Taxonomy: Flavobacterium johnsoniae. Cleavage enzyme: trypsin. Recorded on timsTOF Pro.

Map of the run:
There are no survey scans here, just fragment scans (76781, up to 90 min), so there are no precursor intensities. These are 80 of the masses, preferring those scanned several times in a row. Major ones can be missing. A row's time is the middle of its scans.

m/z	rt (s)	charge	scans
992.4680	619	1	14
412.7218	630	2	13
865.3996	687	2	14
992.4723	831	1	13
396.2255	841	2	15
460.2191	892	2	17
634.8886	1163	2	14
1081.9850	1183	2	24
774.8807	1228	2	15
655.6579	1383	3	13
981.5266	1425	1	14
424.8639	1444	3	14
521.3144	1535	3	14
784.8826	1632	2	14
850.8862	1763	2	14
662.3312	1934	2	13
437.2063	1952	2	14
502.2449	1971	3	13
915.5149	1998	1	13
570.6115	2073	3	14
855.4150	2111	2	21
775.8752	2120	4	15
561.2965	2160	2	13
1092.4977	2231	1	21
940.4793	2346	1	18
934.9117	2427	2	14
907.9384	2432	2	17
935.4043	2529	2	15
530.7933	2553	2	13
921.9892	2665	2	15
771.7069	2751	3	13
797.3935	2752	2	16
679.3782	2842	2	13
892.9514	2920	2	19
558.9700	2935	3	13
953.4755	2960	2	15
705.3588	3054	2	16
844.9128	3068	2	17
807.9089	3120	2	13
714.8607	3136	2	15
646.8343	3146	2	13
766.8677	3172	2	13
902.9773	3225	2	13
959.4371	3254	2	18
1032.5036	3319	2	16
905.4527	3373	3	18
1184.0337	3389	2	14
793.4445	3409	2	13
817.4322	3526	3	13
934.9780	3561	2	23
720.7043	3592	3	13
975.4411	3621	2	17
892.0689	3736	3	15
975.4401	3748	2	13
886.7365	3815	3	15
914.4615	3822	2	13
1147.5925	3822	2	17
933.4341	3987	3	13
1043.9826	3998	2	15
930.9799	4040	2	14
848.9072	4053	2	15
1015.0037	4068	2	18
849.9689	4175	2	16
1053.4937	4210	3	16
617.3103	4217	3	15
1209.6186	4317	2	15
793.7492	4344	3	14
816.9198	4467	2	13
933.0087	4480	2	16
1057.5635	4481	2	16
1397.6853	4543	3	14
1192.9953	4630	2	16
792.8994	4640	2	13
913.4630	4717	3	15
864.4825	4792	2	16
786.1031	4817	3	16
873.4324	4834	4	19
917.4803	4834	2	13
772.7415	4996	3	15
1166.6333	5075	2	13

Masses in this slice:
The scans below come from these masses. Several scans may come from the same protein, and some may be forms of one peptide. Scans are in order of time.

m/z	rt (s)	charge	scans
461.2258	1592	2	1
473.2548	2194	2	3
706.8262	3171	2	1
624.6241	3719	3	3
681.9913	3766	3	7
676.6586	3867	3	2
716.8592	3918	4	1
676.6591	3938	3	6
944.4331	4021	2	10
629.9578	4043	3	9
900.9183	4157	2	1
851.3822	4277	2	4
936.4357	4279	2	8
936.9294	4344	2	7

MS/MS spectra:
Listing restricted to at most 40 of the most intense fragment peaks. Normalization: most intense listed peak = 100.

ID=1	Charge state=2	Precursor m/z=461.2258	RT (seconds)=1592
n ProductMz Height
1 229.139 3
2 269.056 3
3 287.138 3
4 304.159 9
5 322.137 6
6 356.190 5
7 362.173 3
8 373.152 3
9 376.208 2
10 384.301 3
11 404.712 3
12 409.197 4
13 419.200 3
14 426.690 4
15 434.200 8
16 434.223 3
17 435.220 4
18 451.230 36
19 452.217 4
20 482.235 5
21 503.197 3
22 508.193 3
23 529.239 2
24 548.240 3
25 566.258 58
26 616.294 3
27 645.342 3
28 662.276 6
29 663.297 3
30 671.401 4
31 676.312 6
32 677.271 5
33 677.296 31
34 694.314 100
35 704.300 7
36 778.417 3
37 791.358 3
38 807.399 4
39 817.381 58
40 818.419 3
Interpretation: NLQDFER (confidence 0.99)
Source protein: Hypothetical lipoprotein (Fjoh_4779, A5FAI4)
Fragment matches: 287.138 (y2-NH3+) | 304.159 (y2+) | 356.190 (b3+) | 434.200 (y3-NH3+) | 451.230 (y3+) | 452.217 (precursor-H2O++) | 548.240 (y4-H2O+) | 566.258 (y4+) | 676.312 (y5-H2O+) | 677.296 (y5-NH3+) | 694.314 (y5+) | 807.399 (y6+)

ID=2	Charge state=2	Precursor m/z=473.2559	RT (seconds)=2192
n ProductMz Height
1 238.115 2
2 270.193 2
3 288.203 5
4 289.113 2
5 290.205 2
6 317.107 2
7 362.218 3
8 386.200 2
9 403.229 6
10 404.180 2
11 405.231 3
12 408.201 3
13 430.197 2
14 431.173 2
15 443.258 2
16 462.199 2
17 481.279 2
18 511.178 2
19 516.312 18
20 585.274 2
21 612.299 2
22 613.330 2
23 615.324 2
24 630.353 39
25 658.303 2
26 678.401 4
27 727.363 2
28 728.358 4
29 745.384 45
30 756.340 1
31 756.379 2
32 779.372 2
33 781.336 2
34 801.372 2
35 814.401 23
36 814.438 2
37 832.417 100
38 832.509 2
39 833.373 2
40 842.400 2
Interpretation: ISDNLDLR (confidence 0.99)
Source protein: Hypothetical lipoprotein (Fjoh_4779, A5FAI4)
Fragment matches: 270.193 (y2-H2O+) | 288.203 (y2+) | 317.107 (int SDN) | 386.200 (y3-NH3+) | 403.229 (y3+) | 408.201 (y7-NH3++) | 430.197 (b4+) | 516.312 (y4+) | 613.330 (y5-NH3+) | 630.353 (y5+) | 658.303 (b6+) | 728.358 (y6-NH3+) | 745.384 (y6+) | 814.401 (y7-H2O+) | 832.417 (y7+)

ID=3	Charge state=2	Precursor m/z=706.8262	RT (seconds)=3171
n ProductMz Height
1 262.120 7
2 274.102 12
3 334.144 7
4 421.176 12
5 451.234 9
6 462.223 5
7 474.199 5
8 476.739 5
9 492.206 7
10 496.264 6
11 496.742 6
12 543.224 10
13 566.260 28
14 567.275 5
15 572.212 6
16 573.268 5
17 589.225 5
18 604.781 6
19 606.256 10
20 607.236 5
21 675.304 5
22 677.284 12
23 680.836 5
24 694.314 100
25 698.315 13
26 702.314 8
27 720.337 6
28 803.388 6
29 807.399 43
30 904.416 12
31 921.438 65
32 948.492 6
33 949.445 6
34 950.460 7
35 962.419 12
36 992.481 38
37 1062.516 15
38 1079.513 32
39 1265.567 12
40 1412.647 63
Against scan 1, the neutral mass is about 491.20 Da heavier. The peaks in common include scan 1's y3+, y4+, y5+ and y6+.
Interpretation: FGESANLQDFER (confidence 0.99)
Source protein: Hypothetical lipoprotein (Fjoh_4779, A5FAI4)
Fragment matches: 274.102 (int GES) | 334.144 (b3+) | 421.176 (b4+) | 451.234 (y3+) | 474.199 (b5-H2O+) | 492.206 (b5+) | 496.742 (y8++) | 566.260 (y4+) | 589.225 (b6-NH3+) | 604.781 (y10++) | 606.256 (b6+) | 677.284 (y5-NH3+) | 694.314 (y5+) | 698.315 (precursor-NH3++) | 702.314 (b7-NH3+) | 807.399 (y6+) | 904.416 (y7-NH3+) | 921.438 (y7+) | 962.419 (b9+) | 992.481 (y8+) | 1079.513 (y9+) | 1265.567 (y11+) | 1412.647 (precursor+)

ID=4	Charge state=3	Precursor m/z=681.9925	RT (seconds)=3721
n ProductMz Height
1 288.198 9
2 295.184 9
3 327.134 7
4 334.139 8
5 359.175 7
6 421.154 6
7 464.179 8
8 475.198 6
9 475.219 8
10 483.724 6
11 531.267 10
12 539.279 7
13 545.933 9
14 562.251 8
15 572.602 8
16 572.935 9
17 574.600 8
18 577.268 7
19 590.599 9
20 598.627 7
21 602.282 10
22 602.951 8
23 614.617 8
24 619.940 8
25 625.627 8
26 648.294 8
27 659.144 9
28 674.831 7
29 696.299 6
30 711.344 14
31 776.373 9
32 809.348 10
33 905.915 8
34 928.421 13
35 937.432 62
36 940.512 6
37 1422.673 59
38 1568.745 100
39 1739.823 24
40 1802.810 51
Interpretation: AVASM(ox)FGESANLQDFERR (confidence 0.90)
Source protein: Hypothetical lipoprotein (Fjoh_4779, A5FAI4)
Fragment matches: 334.139 (int FGE) | 539.279 (y8++) | 711.344 (y12++) | 776.373 (y13-NH3++) | 809.348 (b8+) | 928.421 (y16-H2O++) | 937.432 (y16++) | 1568.745 (y13+) | 1802.810 (y15+)

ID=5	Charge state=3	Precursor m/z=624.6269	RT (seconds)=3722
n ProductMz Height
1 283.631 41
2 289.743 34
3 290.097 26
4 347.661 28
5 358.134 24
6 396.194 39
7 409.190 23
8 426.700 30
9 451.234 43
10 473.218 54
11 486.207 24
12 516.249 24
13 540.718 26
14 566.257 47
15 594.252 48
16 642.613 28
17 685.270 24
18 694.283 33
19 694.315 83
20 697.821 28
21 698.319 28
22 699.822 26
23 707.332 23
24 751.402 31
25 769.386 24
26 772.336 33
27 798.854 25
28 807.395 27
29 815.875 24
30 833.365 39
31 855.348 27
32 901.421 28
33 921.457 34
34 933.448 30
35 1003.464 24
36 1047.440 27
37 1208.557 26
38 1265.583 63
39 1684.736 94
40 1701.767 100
Compared with scan 3, this peptide measures about 459.22 Da heavier. Recurring here: scan 3's y3+, y4+, y5+, y6+, y7+ and y11+.
Interpretation: AVASMFGESANLQDFER (confidence 0.99)
Source protein: Hypothetical lipoprotein (Fjoh_4779, A5FAI4)
Fragment matches: 283.631 (y4++) | 347.661 (y5++) | 451.234 (y3+) | 566.257 (y4+) | 694.315 (y5+) | 697.821 (y12-H2O++) | 698.319 (y12-NH3++) | 772.336 (y13++) | 807.395 (y6+) | 815.875 (y14++) | 921.457 (y7+) | 1047.440 (b11-H2O+) | 1208.557 (y10+) | 1265.583 (y11+) | 1684.736 (y15-NH3+) | 1701.767 (y15+)

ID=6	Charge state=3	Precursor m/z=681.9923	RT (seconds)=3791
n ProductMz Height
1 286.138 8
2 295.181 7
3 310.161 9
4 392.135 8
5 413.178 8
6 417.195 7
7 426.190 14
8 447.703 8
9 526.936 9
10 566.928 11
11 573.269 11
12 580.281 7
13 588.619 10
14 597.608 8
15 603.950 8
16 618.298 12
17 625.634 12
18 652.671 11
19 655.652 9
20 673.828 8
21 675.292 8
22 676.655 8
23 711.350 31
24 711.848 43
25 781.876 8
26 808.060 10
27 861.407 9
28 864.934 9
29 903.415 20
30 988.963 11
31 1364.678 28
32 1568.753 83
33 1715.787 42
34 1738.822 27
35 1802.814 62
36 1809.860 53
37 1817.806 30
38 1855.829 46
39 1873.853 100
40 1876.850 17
Same precursor as scan 4. Recurring here: that scan's y12++, y13+ and y15+.
Interpretation: AVASM(ox)FGESANLQDFERR (confidence 0.90)
Source protein: Hypothetical lipoprotein (Fjoh_4779, A5FAI4)
Fragment matches: 417.195 (y6-NH3++) | 673.828 (y11-H2O++) | 711.350 (y12++) | 711.848 (y12++ isotope) | 1364.678 (y11+) | 1568.753 (y13+) | 1715.787 (y14+) | 1738.822 (y15-CH4SO+) | 1802.814 (y15+) | 1809.860 (y16-CH4SO+) | 1855.829 (y16-H2O+) | 1873.853 (y16+)

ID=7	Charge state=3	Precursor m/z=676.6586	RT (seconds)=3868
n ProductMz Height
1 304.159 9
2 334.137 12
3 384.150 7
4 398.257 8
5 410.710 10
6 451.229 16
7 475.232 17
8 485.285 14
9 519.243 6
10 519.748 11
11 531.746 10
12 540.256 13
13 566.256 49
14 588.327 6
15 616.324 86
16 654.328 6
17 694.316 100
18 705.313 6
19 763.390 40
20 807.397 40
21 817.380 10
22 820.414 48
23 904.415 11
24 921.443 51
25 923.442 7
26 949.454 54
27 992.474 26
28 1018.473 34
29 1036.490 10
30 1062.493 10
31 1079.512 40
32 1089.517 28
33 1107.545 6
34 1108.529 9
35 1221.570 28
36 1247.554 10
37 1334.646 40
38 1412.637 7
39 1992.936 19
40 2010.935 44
Against scan 5, the neutral mass is about 156.10 Da heavier. The peaks in common include scan 5's y3+, y4+, y5+, y6+ and y7+.
Interpretation: RAVASMFGESANLQDFER (confidence 0.99)
Source protein: Hypothetical lipoprotein (Fjoh_4779, A5FAI4)
Fragment matches: 304.159 (y2+) | 334.137 (int FGE) | 398.257 (b4+) | 410.710 (b8++) | 451.229 (y3+) | 475.232 (b9++) | 485.285 (b5+) | 531.746 (y9-NH3++) | 540.256 (y9++) | 566.256 (y4+) | 588.327 (a6+) | 616.324 (b6+) | 694.316 (y5+) | 763.390 (b7+) | 807.397 (y6+) | 820.414 (b8+) | 904.415 (y7-NH3+) | 921.443 (y7+) | 949.454 (b9+) | 992.474 (y8+) | 1018.473 (b10-H2O+) | 1036.490 (b10+) | 1062.493 (y9-NH3+) | 1079.512 (y9+) | 1089.517 (b11-H2O+) | 1221.570 (b12+) | 1247.554 (y11-H2O+) | 1334.646 (b13+) | 1412.637 (y12+)

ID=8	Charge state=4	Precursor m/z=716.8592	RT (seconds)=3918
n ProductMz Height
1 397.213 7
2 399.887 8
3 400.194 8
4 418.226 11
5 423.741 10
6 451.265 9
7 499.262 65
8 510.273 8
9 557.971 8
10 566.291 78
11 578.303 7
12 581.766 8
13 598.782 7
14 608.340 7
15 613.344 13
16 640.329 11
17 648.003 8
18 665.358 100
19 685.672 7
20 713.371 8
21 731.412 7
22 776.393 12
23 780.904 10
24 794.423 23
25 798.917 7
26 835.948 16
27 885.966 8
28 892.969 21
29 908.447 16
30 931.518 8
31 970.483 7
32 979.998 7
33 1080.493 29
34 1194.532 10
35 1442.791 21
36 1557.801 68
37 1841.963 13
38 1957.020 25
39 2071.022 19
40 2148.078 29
Interpretation: RLNDPKYQISNLDLNGDDQVDYLR (confidence 0.90)
Source protein: Hypothetical lipoprotein (Fjoh_4779, A5FAI4)
Fragment matches: 397.213 (y6++) | 451.265 (y3+) | 499.262 (b4+) | 566.291 (y4+) | 578.303 (b5-H2O+) | 665.358 (y5+) | 713.371 (b12-NH3++) | 776.393 (y6-NH3+) | 835.948 (b14++) | 892.969 (b15++) | 908.447 (y7+) | 970.483 (b17-NH3++) | 1080.493 (y9+) | 1194.532 (y10+) | 1442.791 (b12+) | 1557.801 (b13+) | 1841.963 (b16+)

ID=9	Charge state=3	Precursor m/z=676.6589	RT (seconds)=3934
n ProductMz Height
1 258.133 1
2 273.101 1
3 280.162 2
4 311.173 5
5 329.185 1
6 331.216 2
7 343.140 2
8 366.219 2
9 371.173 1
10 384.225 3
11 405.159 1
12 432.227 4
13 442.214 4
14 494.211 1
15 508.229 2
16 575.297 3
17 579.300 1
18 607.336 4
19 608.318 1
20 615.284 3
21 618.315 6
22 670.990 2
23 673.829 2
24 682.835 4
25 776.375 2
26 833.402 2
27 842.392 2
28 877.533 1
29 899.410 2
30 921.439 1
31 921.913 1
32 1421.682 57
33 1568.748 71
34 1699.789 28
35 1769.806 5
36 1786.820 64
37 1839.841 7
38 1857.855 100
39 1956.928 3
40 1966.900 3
Against scan 6, the neutral mass is about 16.00 Da lighter. Shared peaks include that scan's y13+. Shifted by that mass: that scan's y14+ to 1699.789, y15+ to 1786.820, y16+ to 1857.855.
Interpretation: AVASMFGESANLQDFERR (confidence 0.99)
Source protein: Hypothetical lipoprotein (Fjoh_4779, A5FAI4)
Fragment matches: 311.173 (b4-H2O+) | 329.185 (b4+) | 331.216 (y2+) | 442.214 (b5-H2O+) | 607.336 (y4+) | 618.315 (y10++) | 670.990 (precursor-NH3+++) | 673.829 (y11-H2O++) | 682.835 (y11++) | 776.375 (y13-NH3++) | 833.402 (y6-NH3+) | 1421.682 (y12+) | 1568.748 (y13+) | 1699.789 (y14+) | 1769.806 (y15-NH3+) | 1786.820 (y15+) | 1839.841 (y16-H2O+) | 1857.855 (y16+) | 1956.928 (y17+)

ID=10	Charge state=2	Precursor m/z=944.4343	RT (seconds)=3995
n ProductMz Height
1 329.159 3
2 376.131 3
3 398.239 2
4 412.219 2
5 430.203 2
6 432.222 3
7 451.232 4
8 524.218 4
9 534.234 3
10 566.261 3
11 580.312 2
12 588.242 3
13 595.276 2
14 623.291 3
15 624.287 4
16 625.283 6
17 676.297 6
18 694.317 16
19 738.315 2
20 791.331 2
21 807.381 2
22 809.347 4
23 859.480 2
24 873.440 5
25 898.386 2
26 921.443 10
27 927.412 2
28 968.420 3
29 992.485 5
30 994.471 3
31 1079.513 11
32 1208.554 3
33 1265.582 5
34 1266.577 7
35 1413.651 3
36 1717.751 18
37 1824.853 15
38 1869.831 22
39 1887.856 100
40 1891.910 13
Relative to scan 5, this peptide measures about 16.00 Da heavier. The peaks in common include that scan's y3+, y4+, y5+, y7+, y10+ and y11+. Moved by the same mass: that scan's y15+ to 1717.751.
Interpretation: AVASM(ox)FGESANLQDFER (confidence 0.99)
Source protein: Hypothetical lipoprotein (Fjoh_4779, A5FAI4)
Fragment matches: 412.219 (b5-CH4SO+) | 451.232 (y3+) | 566.261 (y4+) | 623.291 (b6+) | 624.287 (y11-H2O++) | 676.297 (y5-H2O+) | 694.317 (y5+) | 791.331 (b8-H2O+) | 809.347 (b8+) | 921.443 (y7+) | 992.485 (y8+) | 1079.513 (y9+) | 1208.554 (y10+) | 1265.582 (y11+) | 1266.577 (y11+ isotope) | 1717.751 (y15+) | 1887.856 (precursor+)

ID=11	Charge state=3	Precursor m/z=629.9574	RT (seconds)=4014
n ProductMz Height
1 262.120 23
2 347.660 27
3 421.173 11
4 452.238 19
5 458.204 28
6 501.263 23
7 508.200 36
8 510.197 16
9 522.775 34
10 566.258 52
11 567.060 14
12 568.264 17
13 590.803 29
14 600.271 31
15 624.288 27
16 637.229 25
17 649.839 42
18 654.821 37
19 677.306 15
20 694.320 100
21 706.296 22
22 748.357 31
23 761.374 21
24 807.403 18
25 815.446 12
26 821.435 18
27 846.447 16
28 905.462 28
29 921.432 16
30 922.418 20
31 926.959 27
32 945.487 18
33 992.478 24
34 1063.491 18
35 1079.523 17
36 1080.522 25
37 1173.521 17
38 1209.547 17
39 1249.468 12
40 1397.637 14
Same neutral mass as scan 10, at another charge and at about the same time. Shared peaks include scan 10's y4+, y5+, y7+, y8+ and y9+.
Interpretation: AVASM(ox)FGESANLQDFER (confidence 0.90)
Source protein: Hypothetical lipoprotein (Fjoh_4779, A5FAI4)
Fragment matches: 347.660 (y5++) | 421.173 (int FGES) | 458.204 (b5-H2O+) | 566.258 (y4+) | 624.288 (precursor-NH3+++) | 694.320 (y5+) | 807.403 (y6+) | 921.432 (y7+) | 992.478 (y8+) | 1079.523 (y9+)

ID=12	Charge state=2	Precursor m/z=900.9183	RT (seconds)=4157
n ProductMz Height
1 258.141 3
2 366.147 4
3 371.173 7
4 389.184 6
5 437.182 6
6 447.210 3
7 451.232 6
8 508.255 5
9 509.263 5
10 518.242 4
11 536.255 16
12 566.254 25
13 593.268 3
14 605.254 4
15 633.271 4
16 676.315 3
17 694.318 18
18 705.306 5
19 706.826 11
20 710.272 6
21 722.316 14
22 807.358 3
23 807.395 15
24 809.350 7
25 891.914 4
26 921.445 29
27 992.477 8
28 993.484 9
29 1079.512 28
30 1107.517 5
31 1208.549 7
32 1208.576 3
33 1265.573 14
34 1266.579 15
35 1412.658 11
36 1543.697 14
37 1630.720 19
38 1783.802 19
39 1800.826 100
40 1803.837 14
Against scan 5, the neutral mass is about 71.04 Da lighter. Recurring here: scan 5's y3+, y4+, y5+, y6+, y7+, y10+ and y11+. Moved by the same mass: that scan's y15+ to 1630.720 (y14+ here).
Interpretation: VASMFGESANLQDFER (confidence 0.99)
Source protein: Hypothetical lipoprotein (Fjoh_4779, A5FAI4)
Fragment matches: 258.141 (b3+) | 366.147 (int SMF) | 371.173 (b4-H2O+) | 389.184 (b4+) | 437.182 (int ASMF) | 451.232 (y3+) | 508.255 (a5+) | 518.242 (b5-H2O+) | 536.255 (b5+) | 566.254 (y4+) | 593.268 (b6+) | 676.315 (y5-H2O+) | 694.318 (y5+) | 706.826 (y12++) | 722.316 (b7+) | 807.358 (y14-NH3++) | 807.395 (y6+) | 809.350 (b8+) | 891.914 (precursor-H2O++) | 921.445 (y7+) | 992.477 (y8+) | 993.484 (y8+ isotope) | 1079.512 (y9+) | 1107.517 (b11+) | 1208.549 (y10+) | 1265.573 (y11+) | 1266.579 (y11+ isotope) | 1412.658 (y12+) | 1543.697 (y13+) | 1630.720 (y14+) | 1800.826 (precursor+)

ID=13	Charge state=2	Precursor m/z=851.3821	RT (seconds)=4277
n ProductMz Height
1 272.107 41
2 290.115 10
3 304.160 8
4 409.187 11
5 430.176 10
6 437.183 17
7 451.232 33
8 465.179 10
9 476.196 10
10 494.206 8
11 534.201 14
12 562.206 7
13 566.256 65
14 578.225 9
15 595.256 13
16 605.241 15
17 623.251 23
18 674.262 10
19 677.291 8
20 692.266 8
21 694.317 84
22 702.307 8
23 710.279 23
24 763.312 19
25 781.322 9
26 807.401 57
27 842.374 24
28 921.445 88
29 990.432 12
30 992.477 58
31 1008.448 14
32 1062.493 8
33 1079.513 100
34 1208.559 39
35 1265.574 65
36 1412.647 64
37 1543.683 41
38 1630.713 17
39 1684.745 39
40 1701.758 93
Relative to scan 12, the neutral mass is about 99.07 Da lighter. Recurring here: scan 12's y7+, y8+, y9+, y10+, y11+, y12+, y13+ and y14+. Moved by the same mass: scan 12's b4+ to 290.115 (b3+ here), b5+ to 437.183 (b4+ here), b6+ to 494.206 (b5+ here), b7+ to 623.251 (b6+ here), b8+ to 710.279 (b7+ here).
Interpretation: ASMFGESANLQDFER (confidence 0.99)
Source protein: Hypothetical lipoprotein (Fjoh_4779, A5FAI4)
Fragment matches: 272.107 (b3-H2O+) | 290.115 (b3+) | 304.160 (y2+) | 437.183 (b4+) | 451.232 (y3+) | 465.179 (int MFGE) | 476.196 (b5-H2O+) | 494.206 (b5+) | 566.256 (y4+) | 595.256 (a6+) | 605.241 (b6-H2O+) | 623.251 (b6+) | 677.291 (y5-NH3+) | 692.266 (b7-H2O+) | 694.317 (y5+) | 710.279 (b7+) | 763.312 (b8-H2O+) | 781.322 (b8+) | 807.401 (y6+) | 842.374 (precursor-H2O++) | 921.445 (y7+) | 990.432 (b10-H2O+) | 992.477 (y8+) | 1008.448 (b10+) | 1062.493 (y9-NH3+) | 1079.513 (y9+) | 1208.559 (y10+) | 1265.574 (y11+) | 1412.647 (y12+) | 1543.683 (y13+) | 1630.713 (y14+) | 1701.758 (precursor+)

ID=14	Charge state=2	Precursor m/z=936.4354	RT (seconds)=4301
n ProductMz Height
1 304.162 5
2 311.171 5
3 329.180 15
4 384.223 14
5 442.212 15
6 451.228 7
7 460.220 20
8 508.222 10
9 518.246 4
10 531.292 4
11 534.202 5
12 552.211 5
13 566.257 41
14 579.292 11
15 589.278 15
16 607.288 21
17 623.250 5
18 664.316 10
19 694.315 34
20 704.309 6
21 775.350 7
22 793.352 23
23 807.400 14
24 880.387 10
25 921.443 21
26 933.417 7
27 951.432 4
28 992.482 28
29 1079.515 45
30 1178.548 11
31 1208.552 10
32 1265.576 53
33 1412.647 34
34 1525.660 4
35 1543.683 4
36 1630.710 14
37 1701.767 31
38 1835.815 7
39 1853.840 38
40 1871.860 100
The same neutral mass as scan 5, in a different charge state, but 10 min later. The peaks in common include that scan's y3+, y4+, y5+, y6+, y7+, y10+, y11+ and y15+.
Interpretation: AVASMFGESANLQDFER (confidence 0.99)
Source protein: Hypothetical lipoprotein (Fjoh_4779, A5FAI4)
Fragment matches: 304.162 (y2+) | 311.171 (b4-H2O+) | 329.180 (b4+) | 442.212 (b5-H2O+) | 451.228 (y3+) | 460.220 (b5+) | 566.257 (y4+) | 579.292 (a6+) | 589.278 (b6-H2O+) | 607.288 (b6+) | 664.316 (b7+) | 694.315 (y5+) | 775.350 (b8-H2O+) | 793.352 (b8+) | 807.400 (y6+) | 880.387 (b9+) | 921.443 (y7+) | 933.417 (b10-H2O+) | 951.432 (b10+) | 992.482 (y8+) | 1079.515 (y9+) | 1178.548 (b12+) | 1208.552 (y10+) | 1265.576 (y11+) | 1412.647 (y12+) | 1525.660 (y13-H2O+) | 1543.683 (y13+) | 1630.710 (y14+) | 1701.767 (y15+) | 1871.860 (precursor+)

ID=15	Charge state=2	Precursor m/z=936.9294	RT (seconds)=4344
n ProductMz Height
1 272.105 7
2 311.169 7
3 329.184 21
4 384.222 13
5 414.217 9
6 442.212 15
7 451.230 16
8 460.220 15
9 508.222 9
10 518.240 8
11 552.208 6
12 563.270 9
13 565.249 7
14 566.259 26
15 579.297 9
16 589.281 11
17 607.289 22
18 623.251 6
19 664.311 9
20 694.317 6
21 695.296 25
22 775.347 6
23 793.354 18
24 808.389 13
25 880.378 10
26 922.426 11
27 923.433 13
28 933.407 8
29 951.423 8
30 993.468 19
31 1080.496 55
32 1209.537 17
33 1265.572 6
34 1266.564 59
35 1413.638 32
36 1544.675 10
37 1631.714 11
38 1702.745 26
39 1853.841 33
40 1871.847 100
Against scan 5, the neutral mass is about 0.99 Da heavier. The peaks in common include scan 5's y3+ and y4+. Moved by the same mass: that scan's y5+ to 695.296, y6+ to 808.389, y7+ to 922.426, y10+ to 1209.537, y11+ to 1266.564.
Interpretation: AVASMFGESANLQ(deam)DFER (confidence 0.95)
Source protein: Hypothetical lipoprotein (Fjoh_4779, A5FAI4)
Fragment matches: 311.169 (b4-H2O+) | 329.184 (b4+) | 442.212 (b5-H2O+) | 451.230 (y3+) | 460.220 (b5+) | 566.259 (y4+) | 579.297 (a6+) | 589.281 (b6-H2O+) | 607.289 (b6+) | 664.311 (b7+) | 695.296 (y5+) | 775.347 (b8-H2O+) | 793.354 (b8+) | 808.389 (y6+) | 880.378 (b9+) | 922.426 (y7+) | 923.433 (a10+) | 933.407 (b10-H2O+) | 951.423 (b10+) | 993.468 (y8+) | 1080.496 (y9+) | 1209.537 (y10+) | 1266.564 (y11+) | 1413.638 (y12+) | 1544.675 (y13+) | 1631.714 (y14+) | 1702.745 (y15+)

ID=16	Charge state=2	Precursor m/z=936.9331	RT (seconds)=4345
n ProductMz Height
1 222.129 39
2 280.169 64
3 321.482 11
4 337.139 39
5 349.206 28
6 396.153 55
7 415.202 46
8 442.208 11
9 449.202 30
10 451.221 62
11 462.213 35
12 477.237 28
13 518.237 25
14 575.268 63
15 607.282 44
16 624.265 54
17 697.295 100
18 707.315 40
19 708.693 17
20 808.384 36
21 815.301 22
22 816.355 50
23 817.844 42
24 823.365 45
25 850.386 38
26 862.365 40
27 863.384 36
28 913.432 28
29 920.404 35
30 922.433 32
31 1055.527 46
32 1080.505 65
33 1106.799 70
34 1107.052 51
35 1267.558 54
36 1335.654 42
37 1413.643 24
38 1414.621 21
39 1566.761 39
Same precursor as scan 15 and at about the same time. Shared peaks include scan 15's b6+, y3+, y6+, y7+, y9+ and y12+.
Interpretation: AVASMFGESANLQ(deam)DFER (confidence 0.50); AVASMFGESAN(deam)LQDFER (confidence 0.05); none of these (confidence 0.45)
The site of the modification is ambiguous.
Source protein: Hypothetical lipoprotein (Fjoh_4779, A5FAI4), if the peptide is right
Fragment matches (top candidate): 442.208 (b5-H2O+) | 451.221 (y3+) | 607.282 (b6+) | 707.315 (y12++) | 808.384 (y6+) | 816.355 (y14++) | 862.365 (b9-H2O+) | 922.433 (y7+) | 1080.505 (y9+) | 1413.643 (y12+)

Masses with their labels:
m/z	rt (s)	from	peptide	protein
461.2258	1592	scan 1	NLQDFER	Hypothetical lipoprotein (A5FAI4)
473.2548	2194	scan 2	ISDNLDLR	Hypothetical lipoprotein (A5FAI4)
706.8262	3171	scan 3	FGESANLQDFER	Hypothetical lipoprotein (A5FAI4)
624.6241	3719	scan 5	AVASMFGESANLQDFER	Hypothetical lipoprotein (A5FAI4)
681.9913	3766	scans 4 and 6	AVASM(ox)FGESANLQDFERR	Hypothetical lipoprotein (A5FAI4)
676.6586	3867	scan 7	RAVASMFGESANLQDFER	Hypothetical lipoprotein (A5FAI4)
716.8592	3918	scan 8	RLNDPKYQISNLDLNGDDQVDYLR	Hypothetical lipoprotein (A5FAI4)
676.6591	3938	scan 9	AVASMFGESANLQDFERR	Hypothetical lipoprotein (A5FAI4)
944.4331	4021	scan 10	AVASM(ox)FGESANLQDFER	Hypothetical lipoprotein (A5FAI4)
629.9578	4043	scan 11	AVASM(ox)FGESANLQDFER	Hypothetical lipoprotein (A5FAI4)
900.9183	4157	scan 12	VASMFGESANLQDFER	Hypothetical lipoprotein (A5FAI4)
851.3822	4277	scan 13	ASMFGESANLQDFER	Hypothetical lipoprotein (A5FAI4)
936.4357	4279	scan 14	AVASMFGESANLQDFER	Hypothetical lipoprotein (A5FAI4)
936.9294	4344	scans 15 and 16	AVASMFGESANLQ(deam)DFER	Hypothetical lipoprotein (A5FAI4)

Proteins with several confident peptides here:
- Scans 1, 2, 3, 4, 5, 6, 7, 8, 9, 10, 11, 12, 13, 14 and 15: 9 peptides of Hypothetical lipoprotein (Fjoh_4779, A5FAI4). These scans cover residues 33-81 of its 425 residues. Scan 16 may belong here too.